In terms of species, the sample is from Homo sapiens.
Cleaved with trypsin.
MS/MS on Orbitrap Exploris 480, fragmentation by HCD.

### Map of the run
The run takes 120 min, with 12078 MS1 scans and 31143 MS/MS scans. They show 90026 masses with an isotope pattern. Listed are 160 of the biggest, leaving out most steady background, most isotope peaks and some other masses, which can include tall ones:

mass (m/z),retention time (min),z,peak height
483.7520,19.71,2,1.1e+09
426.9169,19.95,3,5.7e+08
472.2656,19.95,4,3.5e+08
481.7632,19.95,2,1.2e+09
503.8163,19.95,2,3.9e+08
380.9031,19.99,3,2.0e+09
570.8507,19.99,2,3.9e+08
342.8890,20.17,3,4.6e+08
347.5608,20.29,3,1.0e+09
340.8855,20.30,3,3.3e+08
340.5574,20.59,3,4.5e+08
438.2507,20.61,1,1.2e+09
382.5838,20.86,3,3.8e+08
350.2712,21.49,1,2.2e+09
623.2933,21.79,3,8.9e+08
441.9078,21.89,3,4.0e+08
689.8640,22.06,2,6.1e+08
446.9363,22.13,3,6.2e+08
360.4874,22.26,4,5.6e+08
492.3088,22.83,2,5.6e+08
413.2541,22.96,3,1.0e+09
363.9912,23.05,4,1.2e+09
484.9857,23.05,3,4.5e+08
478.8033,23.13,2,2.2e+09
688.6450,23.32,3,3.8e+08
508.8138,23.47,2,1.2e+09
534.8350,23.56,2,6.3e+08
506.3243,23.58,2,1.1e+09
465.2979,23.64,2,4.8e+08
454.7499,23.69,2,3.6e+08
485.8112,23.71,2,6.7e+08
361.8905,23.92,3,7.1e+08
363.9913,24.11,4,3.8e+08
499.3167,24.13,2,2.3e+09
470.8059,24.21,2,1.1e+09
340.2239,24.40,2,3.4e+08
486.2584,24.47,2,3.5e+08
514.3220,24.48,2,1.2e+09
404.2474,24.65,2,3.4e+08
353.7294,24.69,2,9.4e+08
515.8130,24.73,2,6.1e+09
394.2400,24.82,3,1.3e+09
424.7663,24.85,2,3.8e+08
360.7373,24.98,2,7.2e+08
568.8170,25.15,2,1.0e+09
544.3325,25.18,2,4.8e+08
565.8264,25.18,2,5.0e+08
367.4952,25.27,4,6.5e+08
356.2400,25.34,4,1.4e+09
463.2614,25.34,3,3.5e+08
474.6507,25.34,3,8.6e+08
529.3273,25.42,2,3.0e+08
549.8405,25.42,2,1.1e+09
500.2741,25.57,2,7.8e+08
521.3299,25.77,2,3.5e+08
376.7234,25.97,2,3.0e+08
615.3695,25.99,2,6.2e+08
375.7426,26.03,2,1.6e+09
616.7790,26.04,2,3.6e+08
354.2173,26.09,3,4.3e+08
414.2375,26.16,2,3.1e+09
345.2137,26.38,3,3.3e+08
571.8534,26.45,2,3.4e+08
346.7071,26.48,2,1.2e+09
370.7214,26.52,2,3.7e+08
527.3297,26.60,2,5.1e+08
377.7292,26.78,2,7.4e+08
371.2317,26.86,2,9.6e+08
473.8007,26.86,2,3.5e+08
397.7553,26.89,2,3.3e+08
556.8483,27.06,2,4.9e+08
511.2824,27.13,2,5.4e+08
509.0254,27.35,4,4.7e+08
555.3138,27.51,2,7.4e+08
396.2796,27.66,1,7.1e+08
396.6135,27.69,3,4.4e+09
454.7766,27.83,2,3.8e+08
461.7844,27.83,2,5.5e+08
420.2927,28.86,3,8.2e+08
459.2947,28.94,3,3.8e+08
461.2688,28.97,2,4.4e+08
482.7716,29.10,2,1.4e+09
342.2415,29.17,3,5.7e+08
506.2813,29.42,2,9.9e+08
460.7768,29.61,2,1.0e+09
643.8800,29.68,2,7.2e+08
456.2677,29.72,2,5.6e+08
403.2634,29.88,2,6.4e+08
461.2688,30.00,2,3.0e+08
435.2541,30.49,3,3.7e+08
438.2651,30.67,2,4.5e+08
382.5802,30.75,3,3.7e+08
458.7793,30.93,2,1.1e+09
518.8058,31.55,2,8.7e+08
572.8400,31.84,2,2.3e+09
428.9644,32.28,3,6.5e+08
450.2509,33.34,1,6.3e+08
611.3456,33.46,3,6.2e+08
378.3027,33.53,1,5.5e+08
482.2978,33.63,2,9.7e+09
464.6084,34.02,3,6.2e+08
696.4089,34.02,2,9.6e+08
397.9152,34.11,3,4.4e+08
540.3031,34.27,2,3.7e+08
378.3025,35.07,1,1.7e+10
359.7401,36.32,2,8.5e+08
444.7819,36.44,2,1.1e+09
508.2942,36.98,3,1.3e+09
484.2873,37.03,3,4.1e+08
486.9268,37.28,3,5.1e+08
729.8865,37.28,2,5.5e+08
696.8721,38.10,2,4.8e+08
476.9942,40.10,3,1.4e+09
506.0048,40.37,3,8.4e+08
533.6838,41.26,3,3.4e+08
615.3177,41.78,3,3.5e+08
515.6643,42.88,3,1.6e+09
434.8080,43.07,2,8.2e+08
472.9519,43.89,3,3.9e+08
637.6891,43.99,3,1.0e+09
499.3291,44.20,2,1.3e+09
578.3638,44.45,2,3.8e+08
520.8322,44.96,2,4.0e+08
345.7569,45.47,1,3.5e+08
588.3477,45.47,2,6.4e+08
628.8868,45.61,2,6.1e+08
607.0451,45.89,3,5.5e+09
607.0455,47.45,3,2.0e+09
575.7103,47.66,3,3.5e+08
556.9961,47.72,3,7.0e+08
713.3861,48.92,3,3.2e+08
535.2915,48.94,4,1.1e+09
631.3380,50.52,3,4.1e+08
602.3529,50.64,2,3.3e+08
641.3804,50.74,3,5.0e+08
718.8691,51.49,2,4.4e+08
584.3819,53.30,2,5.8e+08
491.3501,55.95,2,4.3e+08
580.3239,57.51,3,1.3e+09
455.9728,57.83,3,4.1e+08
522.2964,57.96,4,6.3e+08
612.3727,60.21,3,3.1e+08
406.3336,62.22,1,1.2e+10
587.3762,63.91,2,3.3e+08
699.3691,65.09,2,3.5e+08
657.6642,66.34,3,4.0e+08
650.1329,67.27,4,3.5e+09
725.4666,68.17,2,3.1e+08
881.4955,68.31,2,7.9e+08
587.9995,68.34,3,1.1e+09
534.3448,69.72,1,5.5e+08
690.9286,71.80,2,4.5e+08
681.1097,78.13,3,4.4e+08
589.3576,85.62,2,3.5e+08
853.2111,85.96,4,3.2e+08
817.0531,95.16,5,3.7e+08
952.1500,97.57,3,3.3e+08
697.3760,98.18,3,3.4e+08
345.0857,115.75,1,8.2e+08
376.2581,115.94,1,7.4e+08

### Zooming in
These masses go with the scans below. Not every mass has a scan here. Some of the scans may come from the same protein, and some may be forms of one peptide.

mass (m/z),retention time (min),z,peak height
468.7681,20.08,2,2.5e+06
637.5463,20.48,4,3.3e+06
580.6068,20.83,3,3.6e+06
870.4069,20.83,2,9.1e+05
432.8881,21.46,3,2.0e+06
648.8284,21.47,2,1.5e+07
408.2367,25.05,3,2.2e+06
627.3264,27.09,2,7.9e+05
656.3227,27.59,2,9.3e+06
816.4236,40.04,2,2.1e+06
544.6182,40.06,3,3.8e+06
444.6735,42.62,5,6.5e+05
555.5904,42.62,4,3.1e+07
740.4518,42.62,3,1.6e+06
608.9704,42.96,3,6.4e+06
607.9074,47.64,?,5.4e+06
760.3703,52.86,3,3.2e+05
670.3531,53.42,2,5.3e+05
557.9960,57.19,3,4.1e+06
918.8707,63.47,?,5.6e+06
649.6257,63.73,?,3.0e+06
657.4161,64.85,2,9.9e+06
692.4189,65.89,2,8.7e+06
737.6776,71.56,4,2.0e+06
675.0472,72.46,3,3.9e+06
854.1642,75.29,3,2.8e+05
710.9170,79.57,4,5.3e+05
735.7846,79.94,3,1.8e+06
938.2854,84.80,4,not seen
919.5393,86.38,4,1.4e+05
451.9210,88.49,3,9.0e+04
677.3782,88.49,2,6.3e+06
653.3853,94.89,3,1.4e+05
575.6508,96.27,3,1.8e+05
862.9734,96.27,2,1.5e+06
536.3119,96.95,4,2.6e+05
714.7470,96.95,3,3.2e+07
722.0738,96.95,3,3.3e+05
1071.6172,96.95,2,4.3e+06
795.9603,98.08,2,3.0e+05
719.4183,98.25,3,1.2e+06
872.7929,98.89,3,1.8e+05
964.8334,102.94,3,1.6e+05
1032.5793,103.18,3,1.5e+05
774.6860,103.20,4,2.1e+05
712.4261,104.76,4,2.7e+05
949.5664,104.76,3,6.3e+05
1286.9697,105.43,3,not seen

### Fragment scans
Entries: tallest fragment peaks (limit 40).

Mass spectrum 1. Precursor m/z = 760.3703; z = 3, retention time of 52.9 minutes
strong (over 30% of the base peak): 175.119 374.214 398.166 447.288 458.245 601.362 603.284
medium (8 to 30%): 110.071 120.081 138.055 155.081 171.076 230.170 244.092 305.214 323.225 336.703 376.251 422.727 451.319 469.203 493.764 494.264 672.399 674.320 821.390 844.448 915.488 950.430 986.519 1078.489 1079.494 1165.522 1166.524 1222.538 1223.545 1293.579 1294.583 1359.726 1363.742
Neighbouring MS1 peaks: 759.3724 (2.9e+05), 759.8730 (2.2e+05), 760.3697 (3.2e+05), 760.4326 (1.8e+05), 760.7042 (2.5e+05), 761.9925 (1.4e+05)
Suggested sequence: [TMTpro]-AAPGAGDAAAGSGAEFAGGDGAAR, 99%
Source protein: Long-chain fatty acid transport protein 3 (SLC27A3, Q5K4L6)
Peak identities: 447.29: b2+; 374.21: y4+; 398.17: PGAGD internal; 601.36: b4+; 603.28: y7+; 175.12: y1+; 844.45: b7+; 674.32: y8+; 821.39: y9+; 376.25: b1+; 1223.55: y14+ iso1; 305.21: tag ion; 1222.54: y14+; 1079.49: y12+ iso1; 672.40: b5+; 986.52: b9+; 244.09: AGD internal; 950.43: y10+; 915.49: b8+; 1078.49: y12+; 469.20: PGAGDA internal; 1294.58: y15+ iso1; 1166.52: y13+ iso1; 1165.52: y13+; 1293.58: y15+; 120.08: imm. F; 155.08: PG internal

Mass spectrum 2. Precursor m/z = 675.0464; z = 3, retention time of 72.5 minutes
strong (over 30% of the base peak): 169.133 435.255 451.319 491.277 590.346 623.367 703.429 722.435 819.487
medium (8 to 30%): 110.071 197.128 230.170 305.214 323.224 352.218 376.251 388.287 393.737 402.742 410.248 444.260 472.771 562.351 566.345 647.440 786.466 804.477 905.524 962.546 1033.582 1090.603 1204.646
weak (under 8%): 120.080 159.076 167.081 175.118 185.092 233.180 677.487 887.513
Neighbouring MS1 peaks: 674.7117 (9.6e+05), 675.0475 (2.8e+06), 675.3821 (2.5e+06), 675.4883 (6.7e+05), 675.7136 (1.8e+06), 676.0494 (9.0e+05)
Suggested sequence: [TMTpro]-ADVLTTGAGNPVGDK[TMTpro], 99%
Source protein: Catalase (CAT, P04040)
Peak identities: 623.37: y3+; 590.35: b3+; 703.43: b4+; 819.49: y5+; 169.13: PV-CO internal; 451.32: y1+; 491.28: b2+; 722.44: y4+; 562.35: a3+; 804.48: b5+; 410.25: y5++; 786.47: b5-H2O+; 197.13: PV internal; 305.21: tag ion; 566.35: y2+; 1090.60: b9+; 962.55: b7+; 1204.65: b10+; 376.25: b1+; 1033.58: b8+; 905.52: b6+; 159.08: TG internal; 887.51: b6-H2O+

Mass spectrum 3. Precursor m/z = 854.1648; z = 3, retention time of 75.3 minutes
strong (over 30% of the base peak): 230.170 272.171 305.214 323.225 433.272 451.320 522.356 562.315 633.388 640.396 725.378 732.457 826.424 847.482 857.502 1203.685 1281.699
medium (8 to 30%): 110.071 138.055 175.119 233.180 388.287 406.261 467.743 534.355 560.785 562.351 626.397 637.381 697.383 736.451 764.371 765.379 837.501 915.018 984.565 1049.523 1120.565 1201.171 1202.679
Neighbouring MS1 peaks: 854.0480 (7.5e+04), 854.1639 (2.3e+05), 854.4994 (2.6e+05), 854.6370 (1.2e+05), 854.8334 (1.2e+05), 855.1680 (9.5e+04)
Suggested sequence: [TMTpro]-TGVAVN[Deamidated]K[TMTpro]PAEFTVDAK[TMTpro], 99%
Source protein: Filamin-A (FLNA, P21333)
Peak identities: 847.48: b6+; 1281.70: y9+; 305.21: tag ion; 857.50: y10++; 633.39: b4+; 732.46: b5+; 640.40: b7++; 522.36: y2+; 451.32: y1+; 562.35: b3+; 406.26: b1+; 637.38: y3+; 837.50: y5+; 736.45: y4+; 984.57: y6+; 915.02: y11++; 534.36: a3+

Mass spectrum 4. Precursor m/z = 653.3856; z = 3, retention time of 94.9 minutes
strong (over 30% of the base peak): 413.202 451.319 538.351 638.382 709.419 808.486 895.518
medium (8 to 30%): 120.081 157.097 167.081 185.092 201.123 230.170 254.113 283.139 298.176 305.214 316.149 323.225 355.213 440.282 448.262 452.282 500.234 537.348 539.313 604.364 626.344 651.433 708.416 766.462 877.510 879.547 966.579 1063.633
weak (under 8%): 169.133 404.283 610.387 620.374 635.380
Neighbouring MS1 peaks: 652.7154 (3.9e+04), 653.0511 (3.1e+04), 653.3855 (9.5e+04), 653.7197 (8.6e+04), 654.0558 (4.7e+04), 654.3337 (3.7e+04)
Suggested sequence: [TMTpro]-FSVAVSPSLDLSK[TMTpro], 99%
Source protein: Filamin-A (FLNA, P21333)
Peak identities: 709.42: b4+; 538.35: y2+; 808.49: b5+; 895.52: b6+; 413.20: PSLD internal; 451.32: y1+; 638.38: b3+; 766.46: y4+; 651.43: y3+; 185.09: SP internal; 157.10: SP-CO internal; 539.31: b2+; 305.21: tag ion; 167.08: SP-H2O internal; 120.08: imm. F; 452.28: b1+; 879.55: y5+; 877.51: b6-H2O+; 966.58: y6+; 201.12: SL internal; 1063.63: y7+; 316.15: SLD internal; 298.18: PSL internal; 610.39: a3+; 620.37: b3-H2O+

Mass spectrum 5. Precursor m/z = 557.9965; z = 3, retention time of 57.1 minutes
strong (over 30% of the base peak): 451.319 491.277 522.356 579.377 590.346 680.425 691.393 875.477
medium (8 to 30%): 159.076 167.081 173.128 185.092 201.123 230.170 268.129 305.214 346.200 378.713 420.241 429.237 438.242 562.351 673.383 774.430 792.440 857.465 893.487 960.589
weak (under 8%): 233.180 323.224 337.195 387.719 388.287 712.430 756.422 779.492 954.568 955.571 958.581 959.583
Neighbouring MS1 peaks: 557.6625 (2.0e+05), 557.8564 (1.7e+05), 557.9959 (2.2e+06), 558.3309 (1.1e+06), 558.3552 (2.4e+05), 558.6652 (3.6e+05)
Suggested sequence: [TMTpro]-DAVTTTVTGAK[TMTpro], 99%
Source protein: Perilipin-2 (PLIN2, Q99541)
Peak identities: 590.35: b3+; 579.38: y3+; 680.43: y4+; 491.28: b2+; 451.32: y1+; 875.48: b6-H2O+; 691.39: b4+; 522.36: y2+; 774.43: b5-H2O+; 305.21: tag ion; 673.38: b4-H2O+; 420.24: b1+; 159.08: TG internal; 792.44: b5+; 201.12: VT internal; 173.13: VT-CO internal; 893.49: b6+; 562.35: a3+; 779.49: y5+

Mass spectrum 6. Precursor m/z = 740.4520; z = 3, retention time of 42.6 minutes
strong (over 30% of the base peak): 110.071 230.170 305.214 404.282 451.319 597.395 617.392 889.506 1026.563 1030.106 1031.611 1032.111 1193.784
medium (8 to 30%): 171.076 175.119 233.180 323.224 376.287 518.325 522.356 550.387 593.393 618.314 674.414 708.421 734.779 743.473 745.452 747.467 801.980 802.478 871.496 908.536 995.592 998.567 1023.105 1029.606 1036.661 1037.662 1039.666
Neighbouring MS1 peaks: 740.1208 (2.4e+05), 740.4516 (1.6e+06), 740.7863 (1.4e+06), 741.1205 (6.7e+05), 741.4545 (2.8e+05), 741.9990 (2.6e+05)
Suggested sequence: [TMTpro]-VNVGAGSHPNK[TMTpro]VK[TMTpro], 99%
Source protein: Filamin-A (FLNA, P21333)
Peak identities: 597.40: y5++; 1193.78: y5+; 110.07: imm. H; 451.32: y1+; 1026.56: b8+; 889.51: b7+; 404.28: b1+; 617.39: b3+; 305.21: tag ion; 518.33: b2+; 802.48: b6+; 998.57: a8+; 745.45: b5+; 674.41: b4+; 376.29: a1+; 550.39: y2+; 908.54: y12++; 801.98: y10++; 871.50: b7-H2O+; 743.47: PNK[TMTpro]V internal; 734.78: prec-NH3+++

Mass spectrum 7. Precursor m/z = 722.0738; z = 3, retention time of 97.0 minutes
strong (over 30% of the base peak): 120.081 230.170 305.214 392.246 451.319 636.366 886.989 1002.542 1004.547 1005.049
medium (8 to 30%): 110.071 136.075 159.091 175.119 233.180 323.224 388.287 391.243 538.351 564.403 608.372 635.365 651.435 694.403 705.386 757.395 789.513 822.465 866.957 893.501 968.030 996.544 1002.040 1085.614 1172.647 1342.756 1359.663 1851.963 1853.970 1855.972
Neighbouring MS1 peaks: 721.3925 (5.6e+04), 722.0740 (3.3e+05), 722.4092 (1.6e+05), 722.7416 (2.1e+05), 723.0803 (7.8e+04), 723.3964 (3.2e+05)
Compared with scan 4, this peptide measures about 206.06 Da heavier. Shared peaks include scan 4's y1+, y2+ and y3+. Moved by the same mass: scan 4's y5+ to 1085.61 (y7+ here), y6+ to 1172.65 (y8+ here).
Suggested sequence: [TMTpro]-SPFSVAVSPSLDLSK[TMTpro] with a sodium ion in place of a proton (+21.982 Da); the site is not settled, 90%
Source protein: Filamin-A (FLNA, P21333)
Peak identities: 392.25: b1+; 451.32: y1+; 305.21: tag ion; 120.08: imm. F; 636.37: b3+; 886.99: y14++; 651.44: y3+; 538.35: y2+; 1172.65: y8+; 1085.61: y7+; 1342.76: y10+; 705.39: b4-H2O+; 822.47: b5+; 893.50: b6+; 608.37: a3+

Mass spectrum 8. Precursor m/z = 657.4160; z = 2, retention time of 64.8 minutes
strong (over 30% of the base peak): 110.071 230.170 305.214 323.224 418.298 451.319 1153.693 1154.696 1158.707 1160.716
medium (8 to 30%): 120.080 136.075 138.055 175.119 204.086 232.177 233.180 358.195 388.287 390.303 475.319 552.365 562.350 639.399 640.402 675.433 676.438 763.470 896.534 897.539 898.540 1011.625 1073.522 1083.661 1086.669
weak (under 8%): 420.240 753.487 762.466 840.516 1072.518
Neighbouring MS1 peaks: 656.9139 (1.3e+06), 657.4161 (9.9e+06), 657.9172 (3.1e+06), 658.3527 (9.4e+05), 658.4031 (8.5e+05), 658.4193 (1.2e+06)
Suggested sequence: [TMTpro]-LGSLSTK[TMTpro], 98%
Source protein: Perilipin-2 (PLIN2, Q99541)
Peak identities: 305.21: tag ion; 418.30: b1+; 451.32: y1+; 390.30: a1+; 639.40: y3+; 562.35: b3+; 552.37: y2+; 475.32: b2+; 675.43: b4+; 896.53: y6+; 762.47: b5+

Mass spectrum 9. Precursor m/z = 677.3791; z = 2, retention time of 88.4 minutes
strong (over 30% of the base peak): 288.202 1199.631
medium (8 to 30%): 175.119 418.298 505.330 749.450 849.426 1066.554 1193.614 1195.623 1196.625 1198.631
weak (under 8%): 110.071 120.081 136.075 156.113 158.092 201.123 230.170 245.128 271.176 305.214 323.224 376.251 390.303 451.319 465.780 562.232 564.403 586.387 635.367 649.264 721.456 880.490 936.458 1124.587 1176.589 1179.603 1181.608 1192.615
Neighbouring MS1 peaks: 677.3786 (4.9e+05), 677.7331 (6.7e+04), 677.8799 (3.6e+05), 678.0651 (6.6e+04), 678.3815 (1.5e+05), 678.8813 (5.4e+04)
Suggested sequence: [TMTpro]-LSPFMADIR, 99%
Source protein: Filamin-A (FLNA, P21333)
Peak identities: 288.20: y2+; 175.12: y1+; 1066.55: b7+; 505.33: b2+; 418.30: b1+; 749.45: b4+; 849.43: y7+; 305.21: tag ion; 936.46: y8+; 271.18: y2-NH3+; 120.08: imm. F; 562.23: PFMAD internal; 390.30: a1+; 880.49: b5+; 158.09: y1-NH3+; 721.46: a4+; 245.13: PF internal

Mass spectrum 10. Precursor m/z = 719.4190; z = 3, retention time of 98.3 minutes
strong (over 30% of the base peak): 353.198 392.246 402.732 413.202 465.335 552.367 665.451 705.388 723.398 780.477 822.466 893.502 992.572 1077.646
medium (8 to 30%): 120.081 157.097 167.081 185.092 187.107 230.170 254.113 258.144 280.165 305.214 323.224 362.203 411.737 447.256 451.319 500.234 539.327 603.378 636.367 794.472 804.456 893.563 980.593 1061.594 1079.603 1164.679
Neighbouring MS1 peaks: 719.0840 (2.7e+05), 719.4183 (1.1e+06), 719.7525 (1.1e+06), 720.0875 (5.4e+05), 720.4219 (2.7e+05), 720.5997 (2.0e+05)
Suggested sequence: no reliable match

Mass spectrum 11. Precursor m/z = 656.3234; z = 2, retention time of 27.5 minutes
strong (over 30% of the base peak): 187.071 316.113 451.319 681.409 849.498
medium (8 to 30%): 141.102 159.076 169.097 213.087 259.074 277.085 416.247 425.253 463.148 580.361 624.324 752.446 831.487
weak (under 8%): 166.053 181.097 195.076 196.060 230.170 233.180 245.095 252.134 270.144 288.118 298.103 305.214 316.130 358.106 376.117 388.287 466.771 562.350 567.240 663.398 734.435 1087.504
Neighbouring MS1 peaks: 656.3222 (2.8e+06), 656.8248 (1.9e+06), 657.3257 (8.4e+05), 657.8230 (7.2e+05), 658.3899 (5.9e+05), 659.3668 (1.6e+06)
Suggested sequence: DAEM[Oxidation]PATEK[TMTpro], 99%
Source protein: Filamin-A (FLNA, P21333)
Peak identities: 849.50: y5+; 316.11: b3+; 681.41: y3+; 187.07: b2+; 451.32: y1+; 580.36: y2+; 159.08: a2+; 277.09: EM[Oxidation] internal; 752.45: y4+; 169.10: PA internal; 624.32: prec-CH4SO++; 425.25: y5++; 141.10: PA-CO internal; 831.49: y5-H2O+; 259.07: EM[Oxidation]-H2O internal; 416.25: y5-H2O++; 463.15: b4+; 298.10: b3-H2O+; 305.21: tag ion; 288.12: a3+; 245.10: M[Oxidation]P internal; 270.14: PAT internal; 567.24: b6-CH4SO+; 252.13: PAT-H2O internal; 562.35: y2-H2O+; 663.40: y3-H2O+; 734.44: y4-H2O+; 316.13: M[Oxidation]PA internal

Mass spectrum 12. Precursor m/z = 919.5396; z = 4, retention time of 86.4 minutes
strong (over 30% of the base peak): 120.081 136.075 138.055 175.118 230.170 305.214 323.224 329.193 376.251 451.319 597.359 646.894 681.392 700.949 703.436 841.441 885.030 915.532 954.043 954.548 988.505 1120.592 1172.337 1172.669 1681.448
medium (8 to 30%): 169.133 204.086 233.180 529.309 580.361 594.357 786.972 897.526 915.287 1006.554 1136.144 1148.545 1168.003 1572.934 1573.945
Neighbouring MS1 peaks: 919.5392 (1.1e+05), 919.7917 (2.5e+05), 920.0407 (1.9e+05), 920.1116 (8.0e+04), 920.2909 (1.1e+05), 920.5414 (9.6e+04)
Suggested sequence: [TMTpro]-AAQK[TMTpro]ADVLTTGAGNPVGDK[TMTpro]LNVITVGPR, 90%
Source protein: Catalase (CAT, P04040)
Peak identities: 597.36: b6++; 646.89: b7++; 305.21: tag ion; 954.55: b14++ iso1; 885.03: y14++; 376.25: b1+; 700.95: y10++; 703.44: b8++; 915.53: prec-NH3++++ iso1; 954.04: b14++; 329.19: y3+; 175.12: y1+; 1573.95: y12+ iso1; 786.97: y12++; 915.29: prec-NH3++++; 529.31: y5+; 1572.93: y12+

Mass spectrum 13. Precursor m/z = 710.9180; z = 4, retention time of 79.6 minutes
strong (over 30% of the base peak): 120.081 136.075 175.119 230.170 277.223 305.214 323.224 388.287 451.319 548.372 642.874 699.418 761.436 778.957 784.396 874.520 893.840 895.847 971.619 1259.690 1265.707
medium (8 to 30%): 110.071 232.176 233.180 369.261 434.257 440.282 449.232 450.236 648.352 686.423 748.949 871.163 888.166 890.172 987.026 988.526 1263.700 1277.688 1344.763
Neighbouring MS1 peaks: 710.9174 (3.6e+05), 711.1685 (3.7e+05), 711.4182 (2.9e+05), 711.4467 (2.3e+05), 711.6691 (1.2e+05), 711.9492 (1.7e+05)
Suggested sequence: [TMTpro]-K[TMTpro]VEGFDLVQK[TMTpro]PSYYVR, 90%
Source protein: Perilipin-2 (PLIN2, Q99541)
Peak identities: 784.40: y6+; 642.87: b6++; 175.12: y1+; 305.21: tag ion; 136.08: imm. Y; 778.96: y10++; 699.42: b7++; 120.08: imm. F; 1344.76: y8+; 369.26: b1++; 686.42: b10+++; 748.95: b8++

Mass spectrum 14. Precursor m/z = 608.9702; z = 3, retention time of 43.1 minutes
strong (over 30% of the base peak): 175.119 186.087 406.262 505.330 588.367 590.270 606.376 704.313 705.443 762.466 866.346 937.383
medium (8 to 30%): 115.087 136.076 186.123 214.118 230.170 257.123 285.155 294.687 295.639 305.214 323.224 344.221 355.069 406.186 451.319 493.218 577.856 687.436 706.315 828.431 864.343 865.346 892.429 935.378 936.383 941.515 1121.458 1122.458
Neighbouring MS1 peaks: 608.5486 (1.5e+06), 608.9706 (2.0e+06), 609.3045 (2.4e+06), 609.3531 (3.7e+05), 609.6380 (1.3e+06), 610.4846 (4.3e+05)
Suggested sequence: [TMTpro]-TVTVGQAC[Carbamidomethyl]NPSAC[Carbamidomethyl]R, 99%
Source protein: Filamin-A (FLNA, P21333)
Peak identities: 606.38: b3+; 590.27: y5+; 588.37: b3-H2O+; 186.09: GQ internal; 505.33: b2+; 705.44: b4+; 762.47: b5+; 704.31: y6+; 406.26: b1+; 175.12: y1+; 305.21: tag ion; 864.34: y7+; 295.64: y5++; 285.16: VGQ internal; 493.22: y4+; 257.12: GQA internal; 687.44: b4-H2O+; 935.38: y8+; 406.19: y3+

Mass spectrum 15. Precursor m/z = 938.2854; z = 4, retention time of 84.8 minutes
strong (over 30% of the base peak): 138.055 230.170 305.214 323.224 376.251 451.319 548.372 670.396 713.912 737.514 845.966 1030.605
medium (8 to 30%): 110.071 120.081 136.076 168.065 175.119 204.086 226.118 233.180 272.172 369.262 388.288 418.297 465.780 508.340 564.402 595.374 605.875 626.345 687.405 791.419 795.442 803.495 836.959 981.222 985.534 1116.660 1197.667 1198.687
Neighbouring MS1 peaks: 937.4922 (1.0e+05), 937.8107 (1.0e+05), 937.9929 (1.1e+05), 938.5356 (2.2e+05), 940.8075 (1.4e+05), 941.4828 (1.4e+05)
Suggested sequence: [TMTpro]-K[TMTpro]PYNVESYTPQTQGK[TMTpro]YEFILK[TMTpro], 99%
Source protein: Complement component C8 beta chain (C8B, P07358)
Peak identities: 451.32: y1+; 1030.61: y12++; 845.97: b9++; 305.21: tag ion; 737.51: b1+; 670.40: b6++; 713.91: b7++; 564.40: y2+; 605.88: b5++; 1197.67: y15-NH3++; 136.08: imm. Y; 795.44: b8++; 120.08: imm. F; 369.26: b1++; 803.50: y8++; 226.12: PQ internal; 1116.66: y6+; 836.96: b9-H2O++; 687.41: y12+++

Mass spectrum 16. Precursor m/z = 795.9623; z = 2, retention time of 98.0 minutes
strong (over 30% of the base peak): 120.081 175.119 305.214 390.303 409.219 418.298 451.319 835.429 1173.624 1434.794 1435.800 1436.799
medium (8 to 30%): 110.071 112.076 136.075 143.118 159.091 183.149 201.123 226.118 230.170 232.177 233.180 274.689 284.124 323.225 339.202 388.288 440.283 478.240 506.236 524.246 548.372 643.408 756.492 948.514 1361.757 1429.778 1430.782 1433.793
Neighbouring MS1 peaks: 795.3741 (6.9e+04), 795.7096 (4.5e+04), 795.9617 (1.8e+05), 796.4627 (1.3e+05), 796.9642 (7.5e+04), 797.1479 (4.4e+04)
Suggested sequence: [TMTpro]-LPQLPITN[Deamidated]FSR, 98%
Source protein: Filamin-A (FLNA, P21333)
Peak identities: 418.30: b1+; 1173.62: y10+; 409.22: y3+; 305.21: tag ion; 120.08: imm. F; 390.30: a1+; 835.43: y7+; 175.12: y1+; 524.25: y4+; 756.49: b4+; 643.41: b3+; 339.20: PQL internal; 226.12: PQ internal; 506.24: y4-H2O+; 948.51: y8+

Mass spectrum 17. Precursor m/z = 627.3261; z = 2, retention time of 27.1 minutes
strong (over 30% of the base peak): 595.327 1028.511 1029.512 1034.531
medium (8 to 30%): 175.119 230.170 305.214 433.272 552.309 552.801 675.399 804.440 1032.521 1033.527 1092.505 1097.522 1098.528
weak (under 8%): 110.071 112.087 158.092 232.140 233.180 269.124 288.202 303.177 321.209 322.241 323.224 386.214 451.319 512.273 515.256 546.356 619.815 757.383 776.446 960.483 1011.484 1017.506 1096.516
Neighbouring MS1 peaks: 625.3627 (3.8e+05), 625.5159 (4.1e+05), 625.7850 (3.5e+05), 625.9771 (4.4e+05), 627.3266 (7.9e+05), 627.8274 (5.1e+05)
Suggested sequence: [TMTpro]-QIEEM[Oxidation]QR, 99%
Source protein: Exostosin-2 (EXT2, Q93063)
Peak identities: 595.33: prec-CH4SO++; 175.12: y1+; 804.44: b4+; 675.40: b3+; 305.21: tag ion; 433.27: b1+; 776.45: a4+; 546.36: b2+; 158.09: y1-NH3+; 386.21: y3-CH4SO+; 515.26: y4-CH4SO+; 112.09: imm. R-NH3; 303.18: y2+; 757.38: y6-CH4SO+

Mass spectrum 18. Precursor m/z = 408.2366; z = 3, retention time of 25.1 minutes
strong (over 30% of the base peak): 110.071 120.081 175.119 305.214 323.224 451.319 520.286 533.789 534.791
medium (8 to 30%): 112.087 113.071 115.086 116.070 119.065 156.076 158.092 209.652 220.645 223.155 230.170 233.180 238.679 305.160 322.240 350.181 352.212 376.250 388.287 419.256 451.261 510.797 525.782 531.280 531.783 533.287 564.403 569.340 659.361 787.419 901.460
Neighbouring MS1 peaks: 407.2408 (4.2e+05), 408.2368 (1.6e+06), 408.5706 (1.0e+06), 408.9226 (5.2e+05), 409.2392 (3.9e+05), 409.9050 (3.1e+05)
Suggested sequence: [TMTpro]-NQRPTFR, 95%
Source protein: Filamin-A (FLNA, P21333)
Peak identities: 175.12: y1+; 520.29: y4+; 305.21: tag ion; 120.08: imm. F; 112.09: imm. R-NH3; 158.09: y1-NH3+; 419.26: b1+; 787.42: y6-NH3+; 659.36: y5-NH3+; 352.21: b3++; 305.16: y2-NH3+; 451.26: b5++

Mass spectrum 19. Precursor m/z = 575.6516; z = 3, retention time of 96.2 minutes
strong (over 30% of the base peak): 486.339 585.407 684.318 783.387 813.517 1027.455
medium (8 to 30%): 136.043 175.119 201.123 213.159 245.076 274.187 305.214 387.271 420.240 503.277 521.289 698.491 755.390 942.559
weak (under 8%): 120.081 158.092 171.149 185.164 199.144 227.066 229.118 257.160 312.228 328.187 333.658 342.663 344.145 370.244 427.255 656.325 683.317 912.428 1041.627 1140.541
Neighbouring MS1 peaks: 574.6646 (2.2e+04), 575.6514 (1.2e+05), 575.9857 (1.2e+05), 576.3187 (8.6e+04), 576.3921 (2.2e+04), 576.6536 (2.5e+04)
Suggested sequence: [TMTpro]-DTM[Dioxidation]VEDLVVLVR, 90%
Source protein: Complement component C8 beta chain (C8B, P07358)
Peak identities: 684.32: b3+; 486.34: y4+; 585.41: y5+; 1027.46: b6+; 813.52: y7+; 783.39: b4+; 175.12: y1+; 698.49: y6+; 521.29: b2+; 503.28: b2-H2O+; 942.56: y8+; 387.27: y3+; 755.39: a4+; 305.21: tag ion; 420.24: b1+; 213.16: LV internal; 201.12: VE-CO internal; 274.19: y2+; 245.08: ED internal; 185.16: LV-CO internal; 257.16: y2-NH3+; 912.43: b5+; 229.12: VE internal; 199.14: VV internal; 344.15: VED internal; 312.23: LVV internal; 656.33: a3+; 227.07: ED-H2O internal; 1140.54: b7+; 328.19: DLV internal; 1041.63: y9+; 158.09: y1-NH3+; 171.15: VV-CO internal; 427.26: DLVV internal; 370.24: y3-NH3+

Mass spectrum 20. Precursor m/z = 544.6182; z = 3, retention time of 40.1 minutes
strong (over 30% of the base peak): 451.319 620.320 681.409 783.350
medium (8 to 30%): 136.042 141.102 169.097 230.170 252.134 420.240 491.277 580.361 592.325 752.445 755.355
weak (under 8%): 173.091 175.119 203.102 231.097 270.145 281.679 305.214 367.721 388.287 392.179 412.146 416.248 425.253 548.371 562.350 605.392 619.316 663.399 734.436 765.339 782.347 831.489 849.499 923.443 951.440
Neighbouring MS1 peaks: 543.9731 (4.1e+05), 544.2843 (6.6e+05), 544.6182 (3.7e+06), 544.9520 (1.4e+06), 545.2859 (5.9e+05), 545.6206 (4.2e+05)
Compared with scan 11, the neutral mass is about 320.20 Da heavier. Recurring here: that scan's y1+, y2+, y3+, y4+, y5+ and y5++. Moved by the same mass: scan 11's b4+ to 783.35.
Suggested sequence: [TMTpro]-DAEM[Dioxidation]PATEK[TMTpro], 90%
Source protein: Filamin-A (FLNA, P21333)
Peak identities: 783.35: b4+; 620.32: b3+; 681.41: y3+; 451.32: y1+; 580.36: y2+; 491.28: b2+; 141.10: PA-CO internal; 169.10: PA internal; 420.24: b1+; 755.36: a4+; 752.45: y4+; 252.13: PAT-H2O internal; 592.33: a3+; 305.21: tag ion; 734.44: y4-H2O+; 416.25: y5-H2O++; 831.49: y5-H2O+; 849.50: y5+; 562.35: y2-H2O+; 203.10: TE-CO internal; 270.15: PAT internal; 367.72: y4-H2O++; 281.68: y2-H2O++; 765.34: b4-H2O+; 951.44: b6+; 923.44: a6+; 425.25: y5++; 173.09: AT internal; 663.40: y3-H2O+; 231.10: TE internal

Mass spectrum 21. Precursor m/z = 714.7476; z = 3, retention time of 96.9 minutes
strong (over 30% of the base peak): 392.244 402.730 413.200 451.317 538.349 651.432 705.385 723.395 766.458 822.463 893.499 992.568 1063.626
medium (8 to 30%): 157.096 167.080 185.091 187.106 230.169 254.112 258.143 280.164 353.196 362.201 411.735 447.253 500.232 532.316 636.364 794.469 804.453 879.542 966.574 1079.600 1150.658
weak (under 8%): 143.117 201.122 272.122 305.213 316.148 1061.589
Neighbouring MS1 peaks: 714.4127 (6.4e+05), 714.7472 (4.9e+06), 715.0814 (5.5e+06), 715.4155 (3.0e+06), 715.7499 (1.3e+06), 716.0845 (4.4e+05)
Compared with scan 7, this peptide measures about 21.98 Da lighter. Recurring here: that scan's b1+, b3+, b5+, b6+, y1+, y2+ and y3+. Shifted by that mass: that scan's y7+ to 1063.63, y8+ to 1150.66.
Suggested sequence: [TMTpro]-SPFSVAVSPSLDLSK[TMTpro], 99%
Source protein: Filamin-A (FLNA, P21333)
Peak identities: 538.35: y2+; 723.40: b4+; 893.50: b6+; 705.39: b4-H2O+; 766.46: y4+; 451.32: y1+; 822.46: b5+; 651.43: y3+; 392.24: b1+; 1063.63: y7+; 413.20: PSLD internal; 992.57: b7+; 636.36: b3+; 185.09: SP internal; 1079.60: b8+; 157.10: SP-CO internal; 879.54: y5+; 966.57: y6+; 167.08: SP-H2O internal; 804.45: b5-H2O+; 1150.66: y8+; 254.11: SPS-H2O internal; 532.32: y7++; 794.47: a5+; 187.11: SV internal; 258.14: SVA internal; 1061.59: b8-H2O+; 305.21: tag ion; 272.12: SPS internal; 201.12: SL internal; 316.15: SLD internal

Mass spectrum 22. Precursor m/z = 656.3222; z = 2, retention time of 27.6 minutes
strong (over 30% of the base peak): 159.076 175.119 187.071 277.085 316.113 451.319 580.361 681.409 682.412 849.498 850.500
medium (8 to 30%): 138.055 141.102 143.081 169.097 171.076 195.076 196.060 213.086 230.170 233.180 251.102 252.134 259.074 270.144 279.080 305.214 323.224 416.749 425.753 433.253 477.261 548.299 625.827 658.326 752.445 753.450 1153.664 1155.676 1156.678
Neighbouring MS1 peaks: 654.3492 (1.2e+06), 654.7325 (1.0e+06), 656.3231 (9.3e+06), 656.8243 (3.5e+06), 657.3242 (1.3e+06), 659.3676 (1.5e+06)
Same precursor as scan 11 and at about the same time. The peaks in common include scan 11's b2+, b3+, y1+, y2+, y3+, y4+ and y5+.
Suggested sequence: DAEM[Oxidation]PATEK[TMTpro], 98%
Source protein: Filamin-A (FLNA, P21333)
Peak identities: 316.11: b3+; 187.07: b2+; 451.32: y1+; 159.08: a2+; 849.50: y5+; 681.41: y3+; 580.36: y2+; 277.09: EM[Oxidation] internal; 305.21: tag ion; 752.45: y4+; 169.10: PA internal; 141.10: PA-CO internal; 259.07: EM[Oxidation]-H2O internal; 270.14: PAT internal; 252.13: PAT-H2O internal

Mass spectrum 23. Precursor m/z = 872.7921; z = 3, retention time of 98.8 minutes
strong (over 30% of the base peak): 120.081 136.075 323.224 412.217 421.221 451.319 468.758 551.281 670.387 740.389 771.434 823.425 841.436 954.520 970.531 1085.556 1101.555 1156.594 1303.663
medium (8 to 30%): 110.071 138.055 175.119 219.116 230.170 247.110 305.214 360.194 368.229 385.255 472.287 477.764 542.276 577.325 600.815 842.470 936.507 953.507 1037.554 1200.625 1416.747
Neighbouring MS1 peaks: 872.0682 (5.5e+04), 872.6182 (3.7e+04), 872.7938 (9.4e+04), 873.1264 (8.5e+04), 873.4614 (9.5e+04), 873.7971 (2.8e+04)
Suggested sequence: [TMTpro]-GAGSYTIM[Oxidation]VLFADQATPTSPIR, 99%
Source protein: Filamin-A (FLNA, P21333)
Peak identities: 670.39: y6+; 841.44: b6+; 120.08: imm. F; 1303.66: y12+; 823.43: b6-H2O+; 954.52: b7+; 740.39: b5+; 1156.59: y11+; 771.43: y7+; 1085.56: y10+; 136.08: imm. Y; 970.53: y9+; 1101.56: b8+; 175.12: y1+; 1416.75: y13+; 577.33: b4+; 842.47: y8+; 305.21: tag ion; 385.26: y3+; 368.23: y3-NH3+; 247.11: M[Oxidation]V internal; 1200.63: b9+; 219.12: M[Oxidation]V-CO internal; 953.51: y9-NH3+; 360.19: IM[Oxidation]V internal; 1037.55: b8-CH4SO+; 472.29: y4+; 936.51: b7-H2O+

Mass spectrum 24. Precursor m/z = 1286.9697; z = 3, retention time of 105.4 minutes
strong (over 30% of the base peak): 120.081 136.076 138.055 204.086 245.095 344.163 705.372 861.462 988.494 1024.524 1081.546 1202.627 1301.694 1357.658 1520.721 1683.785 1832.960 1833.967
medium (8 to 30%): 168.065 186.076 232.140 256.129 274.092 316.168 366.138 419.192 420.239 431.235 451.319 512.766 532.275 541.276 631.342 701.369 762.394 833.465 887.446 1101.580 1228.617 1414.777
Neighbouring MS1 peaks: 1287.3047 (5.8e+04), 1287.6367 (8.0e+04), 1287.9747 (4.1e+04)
Suggested sequence: [TMTpro]-DLGDGVYGFEYYPM[Oxidation]VPGTYIVTITWGGQNIGR, 99%
Source protein: Filamin-A (FLNA, P21333)
Peak identities: 245.10: PM[Oxidation] internal; 861.46: b6+; 136.08: imm. Y; 1833.97: y17+ iso1; 988.49: y9+; 1357.66: b10+; 1081.55: b8+; 1832.96: y17+; 344.16: PM[Oxidation]V internal; 120.08: imm. F; 1024.52: b7+; 1202.63: y11+; 705.37: b4+; 1520.72: b11+; 1683.79: b12+; 1301.69: y12+; 701.37: y7+; 762.39: b5+; 1228.62: b9+; 887.45: y8+; 833.47: a6+; 631.34: PGTYIV internal; 1101.58: y10+; 532.28: PGTYI internal; 420.24: b1+; 419.19: PGTY internal; 1414.78: y13+; 256.13: PGT internal; 232.14: y2+

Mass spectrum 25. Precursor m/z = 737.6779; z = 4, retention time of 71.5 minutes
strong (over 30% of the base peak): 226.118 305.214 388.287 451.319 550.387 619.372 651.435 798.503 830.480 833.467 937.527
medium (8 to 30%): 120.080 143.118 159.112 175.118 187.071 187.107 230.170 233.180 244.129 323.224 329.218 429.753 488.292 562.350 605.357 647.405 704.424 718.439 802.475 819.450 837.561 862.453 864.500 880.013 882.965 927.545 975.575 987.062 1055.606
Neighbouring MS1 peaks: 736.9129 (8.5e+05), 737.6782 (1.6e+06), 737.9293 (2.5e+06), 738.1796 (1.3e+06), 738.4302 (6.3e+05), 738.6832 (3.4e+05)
Suggested sequence: VSGLGEK[TMTpro]VDVGK[TMTpro]DQEFTVK[TMTpro], 99%
Source protein: Filamin-A (FLNA, P21333)
Peak identities: 451.32: y1+; 651.44: y3+; 226.12: b3-H2O+; 550.39: y2+; 830.48: y9++; 619.37: GEK[TMTpro] internal; 798.50: y4+; 305.21: tag ion; 937.53: y11++; 880.01: y10++; 244.13: b3+; 864.50: y15+++; 187.11: b2+; 120.08: imm. F; 987.06: y12++; 159.11: a2+; 718.44: GEK[TMTpro]V internal; 802.48: y13+++; 704.42: DVGK[TMTpro] internal; 605.36: GK[TMTpro]D internal; 647.41: K[TMTpro]VD internal; 927.55: y5+; 1055.61: y6+; 187.07: GE internal; 975.58: b7+; 488.29: b7++; 562.35: EK[TMTpro] internal

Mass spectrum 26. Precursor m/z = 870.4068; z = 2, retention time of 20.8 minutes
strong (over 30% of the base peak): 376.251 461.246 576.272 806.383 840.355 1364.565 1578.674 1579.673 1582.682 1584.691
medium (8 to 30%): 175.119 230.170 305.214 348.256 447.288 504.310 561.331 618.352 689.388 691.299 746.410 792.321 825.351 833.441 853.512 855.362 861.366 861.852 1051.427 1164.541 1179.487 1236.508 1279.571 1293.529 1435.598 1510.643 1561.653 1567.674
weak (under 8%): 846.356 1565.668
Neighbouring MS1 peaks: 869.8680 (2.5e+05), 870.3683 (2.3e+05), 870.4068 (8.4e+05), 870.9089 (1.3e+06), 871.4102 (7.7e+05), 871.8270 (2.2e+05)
Suggested sequence: [TMTpro]-AAGGGAGSSEDDAQSR, 99%
Source protein: Golgi phosphoprotein 3 (GOLPH3, Q9H4A6)
Peak identities: 461.25: y4+; 576.27: y5+; 376.25: b1+; 1364.57: y15+; 1293.53: y14+; 1279.57: b12+; 175.12: y1+; 447.29: b2+; 691.30: y6+; 348.26: a1+; 1164.54: b11+; 689.39: b6+; 305.21: tag ion; 1236.51: y13+; 618.35: b5+; 833.44: b8+; 1179.49: y12+; 1051.43: y10+; 504.31: b3+; 561.33: b4+; 746.41: b7+

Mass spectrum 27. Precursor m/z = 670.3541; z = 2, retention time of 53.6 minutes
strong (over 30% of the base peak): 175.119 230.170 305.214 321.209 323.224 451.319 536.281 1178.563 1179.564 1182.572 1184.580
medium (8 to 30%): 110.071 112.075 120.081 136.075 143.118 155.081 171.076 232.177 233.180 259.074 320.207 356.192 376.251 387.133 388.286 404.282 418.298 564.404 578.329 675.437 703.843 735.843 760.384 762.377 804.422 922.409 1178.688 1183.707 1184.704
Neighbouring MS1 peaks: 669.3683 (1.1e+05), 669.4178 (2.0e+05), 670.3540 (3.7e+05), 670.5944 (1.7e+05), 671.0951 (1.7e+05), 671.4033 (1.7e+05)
Suggested sequence: [TMTpro]-LC[Carbamidomethyl]PEYPTR, 95%
Source protein: P2X purinoceptor 7 (P2RX7, Q99572)
Peak identities: 305.21: tag ion; 175.12: y1+; 536.28: y4+; 356.19: y3-NH3+; 136.08: imm. Y; 578.33: b2+; 418.30: b1+; 804.42: b4+; 922.41: y7+; 762.38: y6+

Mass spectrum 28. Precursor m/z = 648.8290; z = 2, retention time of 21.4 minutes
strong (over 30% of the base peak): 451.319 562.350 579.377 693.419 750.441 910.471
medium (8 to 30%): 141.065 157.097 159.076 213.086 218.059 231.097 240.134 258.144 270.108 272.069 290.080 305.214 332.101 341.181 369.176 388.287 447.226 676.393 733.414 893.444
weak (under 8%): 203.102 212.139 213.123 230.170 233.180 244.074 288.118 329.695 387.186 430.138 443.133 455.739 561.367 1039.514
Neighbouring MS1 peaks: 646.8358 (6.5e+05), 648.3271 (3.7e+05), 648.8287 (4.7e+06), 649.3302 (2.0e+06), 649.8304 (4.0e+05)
Suggested sequence: VGTEC[Carbamidomethyl]GNQK[TMTpro], 99%
Source protein: Filamin-A (FLNA, P21333)
Peak identities: 451.32: y1+; 750.44: y4+; 579.38: y2+; 910.47: y5+; 693.42: y3+; 562.35: y2-NH3+; 733.41: y4-NH3+; 240.13: b3-H2O+; 258.14: b3+; 305.21: tag ion; 157.10: b2+; 369.18: b4-H2O+; 893.44: y5-NH3+; 270.11: GTE-H2O internal; 272.07: EC[Carbamidomethyl]-H2O internal; 332.10: C[Carbamidomethyl]GN internal; 290.08: EC[Carbamidomethyl] internal; 231.10: TE internal; 447.23: y5-NH3++; 213.09: TE-H2O internal; 159.08: GT internal; 141.07: GT-H2O internal; 218.06: C[Carbamidomethyl]G internal; 676.39: y3-NH3+; 455.74: y5++; 203.10: TE-CO internal; 561.37: y2-H2O+; 1039.51: y6+; 387.19: b4+; 288.12: GTE internal

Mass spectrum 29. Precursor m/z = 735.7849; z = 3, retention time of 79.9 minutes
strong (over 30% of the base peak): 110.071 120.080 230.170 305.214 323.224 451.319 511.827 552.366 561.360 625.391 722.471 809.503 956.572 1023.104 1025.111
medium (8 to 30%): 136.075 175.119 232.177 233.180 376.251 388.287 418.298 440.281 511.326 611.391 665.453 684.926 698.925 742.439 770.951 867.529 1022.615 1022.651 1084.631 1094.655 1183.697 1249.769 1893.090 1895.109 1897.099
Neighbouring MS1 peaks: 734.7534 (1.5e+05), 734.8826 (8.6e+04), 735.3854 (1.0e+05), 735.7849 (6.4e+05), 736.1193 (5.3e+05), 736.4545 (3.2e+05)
Suggested sequence: [TMTpro]-GK[TMTpro]LDVQFSGLTK[TMTpro], 99%
Source protein: Filamin-A (FLNA, P21333)
Peak identities: 451.32: y1+; 511.83: b4++; 625.39: b6++; 552.37: y2+; 305.21: tag ion; 809.50: y5+; 956.57: y6+; 722.47: y4+; 120.08: imm. F; 561.36: b5++; 1183.70: y8+; 770.95: b9++; 1084.63: y7+; 698.93: b7++; 742.44: b8++; 1022.65: b4+; 665.45: y3+; 1249.77: b6+

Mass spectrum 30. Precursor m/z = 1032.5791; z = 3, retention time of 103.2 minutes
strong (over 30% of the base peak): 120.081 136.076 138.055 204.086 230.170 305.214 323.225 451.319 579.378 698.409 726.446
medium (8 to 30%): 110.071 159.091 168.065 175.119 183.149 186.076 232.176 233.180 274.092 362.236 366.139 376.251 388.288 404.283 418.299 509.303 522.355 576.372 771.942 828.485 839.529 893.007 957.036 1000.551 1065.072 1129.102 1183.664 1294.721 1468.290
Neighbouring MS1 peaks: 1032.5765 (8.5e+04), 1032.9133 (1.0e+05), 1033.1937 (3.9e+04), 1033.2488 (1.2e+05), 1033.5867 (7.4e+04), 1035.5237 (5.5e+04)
Suggested sequence: [TMTpro]-GFPIK[TMTpro]EDFLEQSEQLFGAK[TMTpro], 99%
Source protein: Alpha-2-antiplasmin (SERPINF2, P08697)
Peak identities: 451.32: y1+; 120.08: imm. F; 726.45: y4+; 579.38: y3+; 305.21: tag ion; 698.41: b7++; 509.30: b2+; 893.01: b10++; 771.94: b8++; 362.24: b1+; 839.53: y5+; 1129.10: b14++; 522.36: y2+; 828.49: b9++; 957.04: b11++; 1183.66: y8+; 1065.07: b13++; 1000.55: b12++; 576.37: b5++

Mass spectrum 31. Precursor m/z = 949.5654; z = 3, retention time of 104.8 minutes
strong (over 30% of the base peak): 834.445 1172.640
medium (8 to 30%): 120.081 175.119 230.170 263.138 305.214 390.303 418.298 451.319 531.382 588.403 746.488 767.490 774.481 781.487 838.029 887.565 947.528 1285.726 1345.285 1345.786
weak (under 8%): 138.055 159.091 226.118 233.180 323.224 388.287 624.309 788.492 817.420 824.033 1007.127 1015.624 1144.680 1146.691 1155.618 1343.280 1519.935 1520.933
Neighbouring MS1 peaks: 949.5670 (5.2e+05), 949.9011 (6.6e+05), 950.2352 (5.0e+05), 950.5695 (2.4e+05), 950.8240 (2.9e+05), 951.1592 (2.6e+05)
Suggested sequence: [TMTpro]-LLGWIQNK[TMTpro]LPQLPITNFSR, 99%
Source protein: Filamin-A (FLNA, P21333)
Peak identities: 1172.64: y10+; 834.45: y7+; 418.30: b1+; 781.49: b8++; 838.03: b9++; 774.48: b4+; 305.21: tag ion; 1285.73: y11+; 531.38: b2+; 887.57: b5+; 588.40: b3+; 120.08: imm. F; 175.12: y1+; 947.53: y8+; 746.49: a4+; 390.30: a1+; 1015.62: b6+; 624.31: y5+; 1155.62: y10-NH3+; 817.42: y7-NH3+; 1007.13: b12++; 159.09: imm. W; 226.12: PQ internal; 788.49: IQNK[TMTpro] internal

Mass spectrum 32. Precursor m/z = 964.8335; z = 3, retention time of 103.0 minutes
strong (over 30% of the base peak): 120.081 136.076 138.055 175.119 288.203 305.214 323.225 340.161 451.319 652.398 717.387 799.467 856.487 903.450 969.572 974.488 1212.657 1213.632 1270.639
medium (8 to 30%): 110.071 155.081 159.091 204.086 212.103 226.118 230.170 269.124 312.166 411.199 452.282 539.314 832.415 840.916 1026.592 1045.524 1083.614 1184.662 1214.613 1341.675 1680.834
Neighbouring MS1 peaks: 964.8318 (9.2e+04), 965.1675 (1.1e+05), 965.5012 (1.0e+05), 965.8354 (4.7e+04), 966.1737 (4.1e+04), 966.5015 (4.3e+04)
Suggested sequence: [TMTpro]-FSLFGLGGEPGGGAAGPAAAADGGTVDLR, 99%
Source protein: Golgi-resident adenosine 3',5'-bisphosphate 3'-phosphatase (BPNT2, Q9NX62)
Peak identities: 288.20: y2+; 1212.66: b9+; 120.08: imm. F; 717.39: y7+; 856.49: b5+; 1270.64: y14+; 652.40: b3+; 974.49: y10+; 969.57: b6+; 799.47: b4+; 175.12: y1+; 903.45: y9+; 340.16: PGGGA internal; 305.21: tag ion; 1045.52: y11+; 539.31: b2+; 1341.68: y15+; 1184.66: a9+; 832.42: y8+; 269.12: PGGG internal; 1083.61: b8+; 155.08: PG internal; 1026.59: b7+; 226.12: AGP internal; 411.20: PGGGAA internal; 452.28: b1+; 212.10: PGG internal; 840.92: y20++; 1680.83: y20+

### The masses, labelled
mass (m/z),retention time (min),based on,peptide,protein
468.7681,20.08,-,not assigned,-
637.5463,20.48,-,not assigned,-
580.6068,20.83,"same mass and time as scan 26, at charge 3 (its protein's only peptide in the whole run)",[TMTpro]-AAGGGAGSSEDDAQSR,GOLPH3 (rests on one peptide)
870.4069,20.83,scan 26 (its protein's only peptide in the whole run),[TMTpro]-AAGGGAGSSEDDAQSR,GOLPH3 (rests on one peptide)
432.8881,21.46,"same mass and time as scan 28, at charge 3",VGTEC[Carbamidomethyl]GNQK[TMTpro],FLNA
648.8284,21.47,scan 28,VGTEC[Carbamidomethyl]GNQK[TMTpro],FLNA
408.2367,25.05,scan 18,[TMTpro]-NQRPTFR,FLNA
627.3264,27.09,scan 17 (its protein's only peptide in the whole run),[TMTpro]-QIEEM[Oxidation]QR,EXT2 (rests on one peptide)
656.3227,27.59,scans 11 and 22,DAEM[Oxidation]PATEK[TMTpro],FLNA
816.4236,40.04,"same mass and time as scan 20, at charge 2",[TMTpro]-DAEM[Dioxidation]PATEK[TMTpro],FLNA
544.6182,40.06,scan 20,[TMTpro]-DAEM[Dioxidation]PATEK[TMTpro],FLNA
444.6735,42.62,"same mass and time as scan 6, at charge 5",[TMTpro]-VNVGAGSHPNK[TMTpro]VK[TMTpro],FLNA
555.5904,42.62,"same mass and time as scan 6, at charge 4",[TMTpro]-VNVGAGSHPNK[TMTpro]VK[TMTpro],FLNA
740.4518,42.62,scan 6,[TMTpro]-VNVGAGSHPNK[TMTpro]VK[TMTpro],FLNA
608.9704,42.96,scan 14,[TMTpro]-TVTVGQAC[Carbamidomethyl]NPSAC[Carbamidomethyl]R,FLNA
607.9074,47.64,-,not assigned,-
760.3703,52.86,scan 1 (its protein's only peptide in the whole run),[TMTpro]-AAPGAGDAAAGSGAEFAGGDGAAR,SLC27A3 (rests on one peptide)
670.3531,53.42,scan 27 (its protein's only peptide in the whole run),[TMTpro]-LC[Carbamidomethyl]PEYPTR,P2RX7 (rests on one peptide)
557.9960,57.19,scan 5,[TMTpro]-DAVTTTVTGAK[TMTpro],PLIN2
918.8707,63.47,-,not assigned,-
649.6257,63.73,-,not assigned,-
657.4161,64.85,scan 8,[TMTpro]-LGSLSTK[TMTpro],PLIN2
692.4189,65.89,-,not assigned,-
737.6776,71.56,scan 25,VSGLGEK[TMTpro]VDVGK[TMTpro]DQEFTVK[TMTpro],FLNA
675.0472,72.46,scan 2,[TMTpro]-ADVLTTGAGNPVGDK[TMTpro],CAT
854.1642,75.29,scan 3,[TMTpro]-TGVAVN[Deamidated]K[TMTpro]PAEFTVDAK[TMTpro],FLNA
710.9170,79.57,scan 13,[TMTpro]-K[TMTpro]VEGFDLVQK[TMTpro]PSYYVR,PLIN2
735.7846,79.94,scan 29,[TMTpro]-GK[TMTpro]LDVQFSGLTK[TMTpro],FLNA
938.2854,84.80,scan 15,[TMTpro]-K[TMTpro]PYNVESYTPQTQGK[TMTpro]YEFILK[TMTpro],C8B
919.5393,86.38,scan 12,[TMTpro]-AAQK[TMTpro]ADVLTTGAGNPVGDK[TMTpro]LNVITVGPR,CAT
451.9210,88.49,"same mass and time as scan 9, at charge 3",[TMTpro]-LSPFMADIR,FLNA
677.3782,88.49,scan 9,[TMTpro]-LSPFMADIR,FLNA
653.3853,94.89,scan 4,[TMTpro]-FSVAVSPSLDLSK[TMTpro],FLNA
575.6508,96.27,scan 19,[TMTpro]-DTM[Dioxidation]VEDLVVLVR,C8B
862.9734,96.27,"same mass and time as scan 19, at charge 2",[TMTpro]-DTM[Dioxidation]VEDLVVLVR,C8B
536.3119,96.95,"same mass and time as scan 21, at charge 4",[TMTpro]-SPFSVAVSPSLDLSK[TMTpro],FLNA
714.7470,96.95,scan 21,[TMTpro]-SPFSVAVSPSLDLSK[TMTpro],FLNA
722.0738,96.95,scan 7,"[TMTpro]-SPFSVAVSPSLDLSK[TMTpro] and a sodium ion in place of a proton (+21.982 Da), position not fixed by the fragments",FLNA
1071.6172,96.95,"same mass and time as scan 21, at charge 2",[TMTpro]-SPFSVAVSPSLDLSK[TMTpro],FLNA
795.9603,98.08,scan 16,[TMTpro]-LPQLPITN[Deamidated]FSR,FLNA
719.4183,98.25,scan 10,not assigned,-
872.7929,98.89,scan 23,[TMTpro]-GAGSYTIM[Oxidation]VLFADQATPTSPIR,FLNA
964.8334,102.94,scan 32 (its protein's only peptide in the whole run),[TMTpro]-FSLFGLGGEPGGGAAGPAAAADGGTVDLR,BPNT2 (rests on one peptide)
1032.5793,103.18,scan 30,[TMTpro]-GFPIK[TMTpro]EDFLEQSEQLFGAK[TMTpro],SERPINF2
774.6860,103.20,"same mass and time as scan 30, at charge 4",[TMTpro]-GFPIK[TMTpro]EDFLEQSEQLFGAK[TMTpro],SERPINF2
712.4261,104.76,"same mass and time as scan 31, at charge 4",[TMTpro]-LLGWIQNK[TMTpro]LPQLPITNFSR,FLNA
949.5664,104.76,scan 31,[TMTpro]-LLGWIQNK[TMTpro]LPQLPITNFSR,FLNA
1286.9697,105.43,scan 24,[TMTpro]-DLGDGVYGFEYYPM[Oxidation]VPGTYIVTITWGGQNIGR,FLNA

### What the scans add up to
- Scans 2 and 12: 2 peptides of Catalase (CAT, P04040). These scans cover residues 20-47 of its 527 residues.
- Scans 3, 4, 6, 7, 9, 11, 14, 16, 18, 20, 21, 22, 23, 24, 25, 28, 29 and 31: 15 peptides of Filamin-A (FLNA, P21333). These scans cover residues 25-33, 94-100, 172-190, 471-484, 532-563, 570-578, 656-664, 685-700, 761-773, 842-863, 905-916, 959-973 and 976-994 of its 2647 residues.
- Scans 5, 8 and 13: 3 peptides of Perilipin-2 (PLIN2, Q99541). These scans cover residues 117-127 and 204-226 of its 437 residues.
- Scans 15 and 19: 2 peptides of Complement component C8 beta chain (C8B, P07358). These scans cover residues 212-232 and 417-428 of its 591 residues.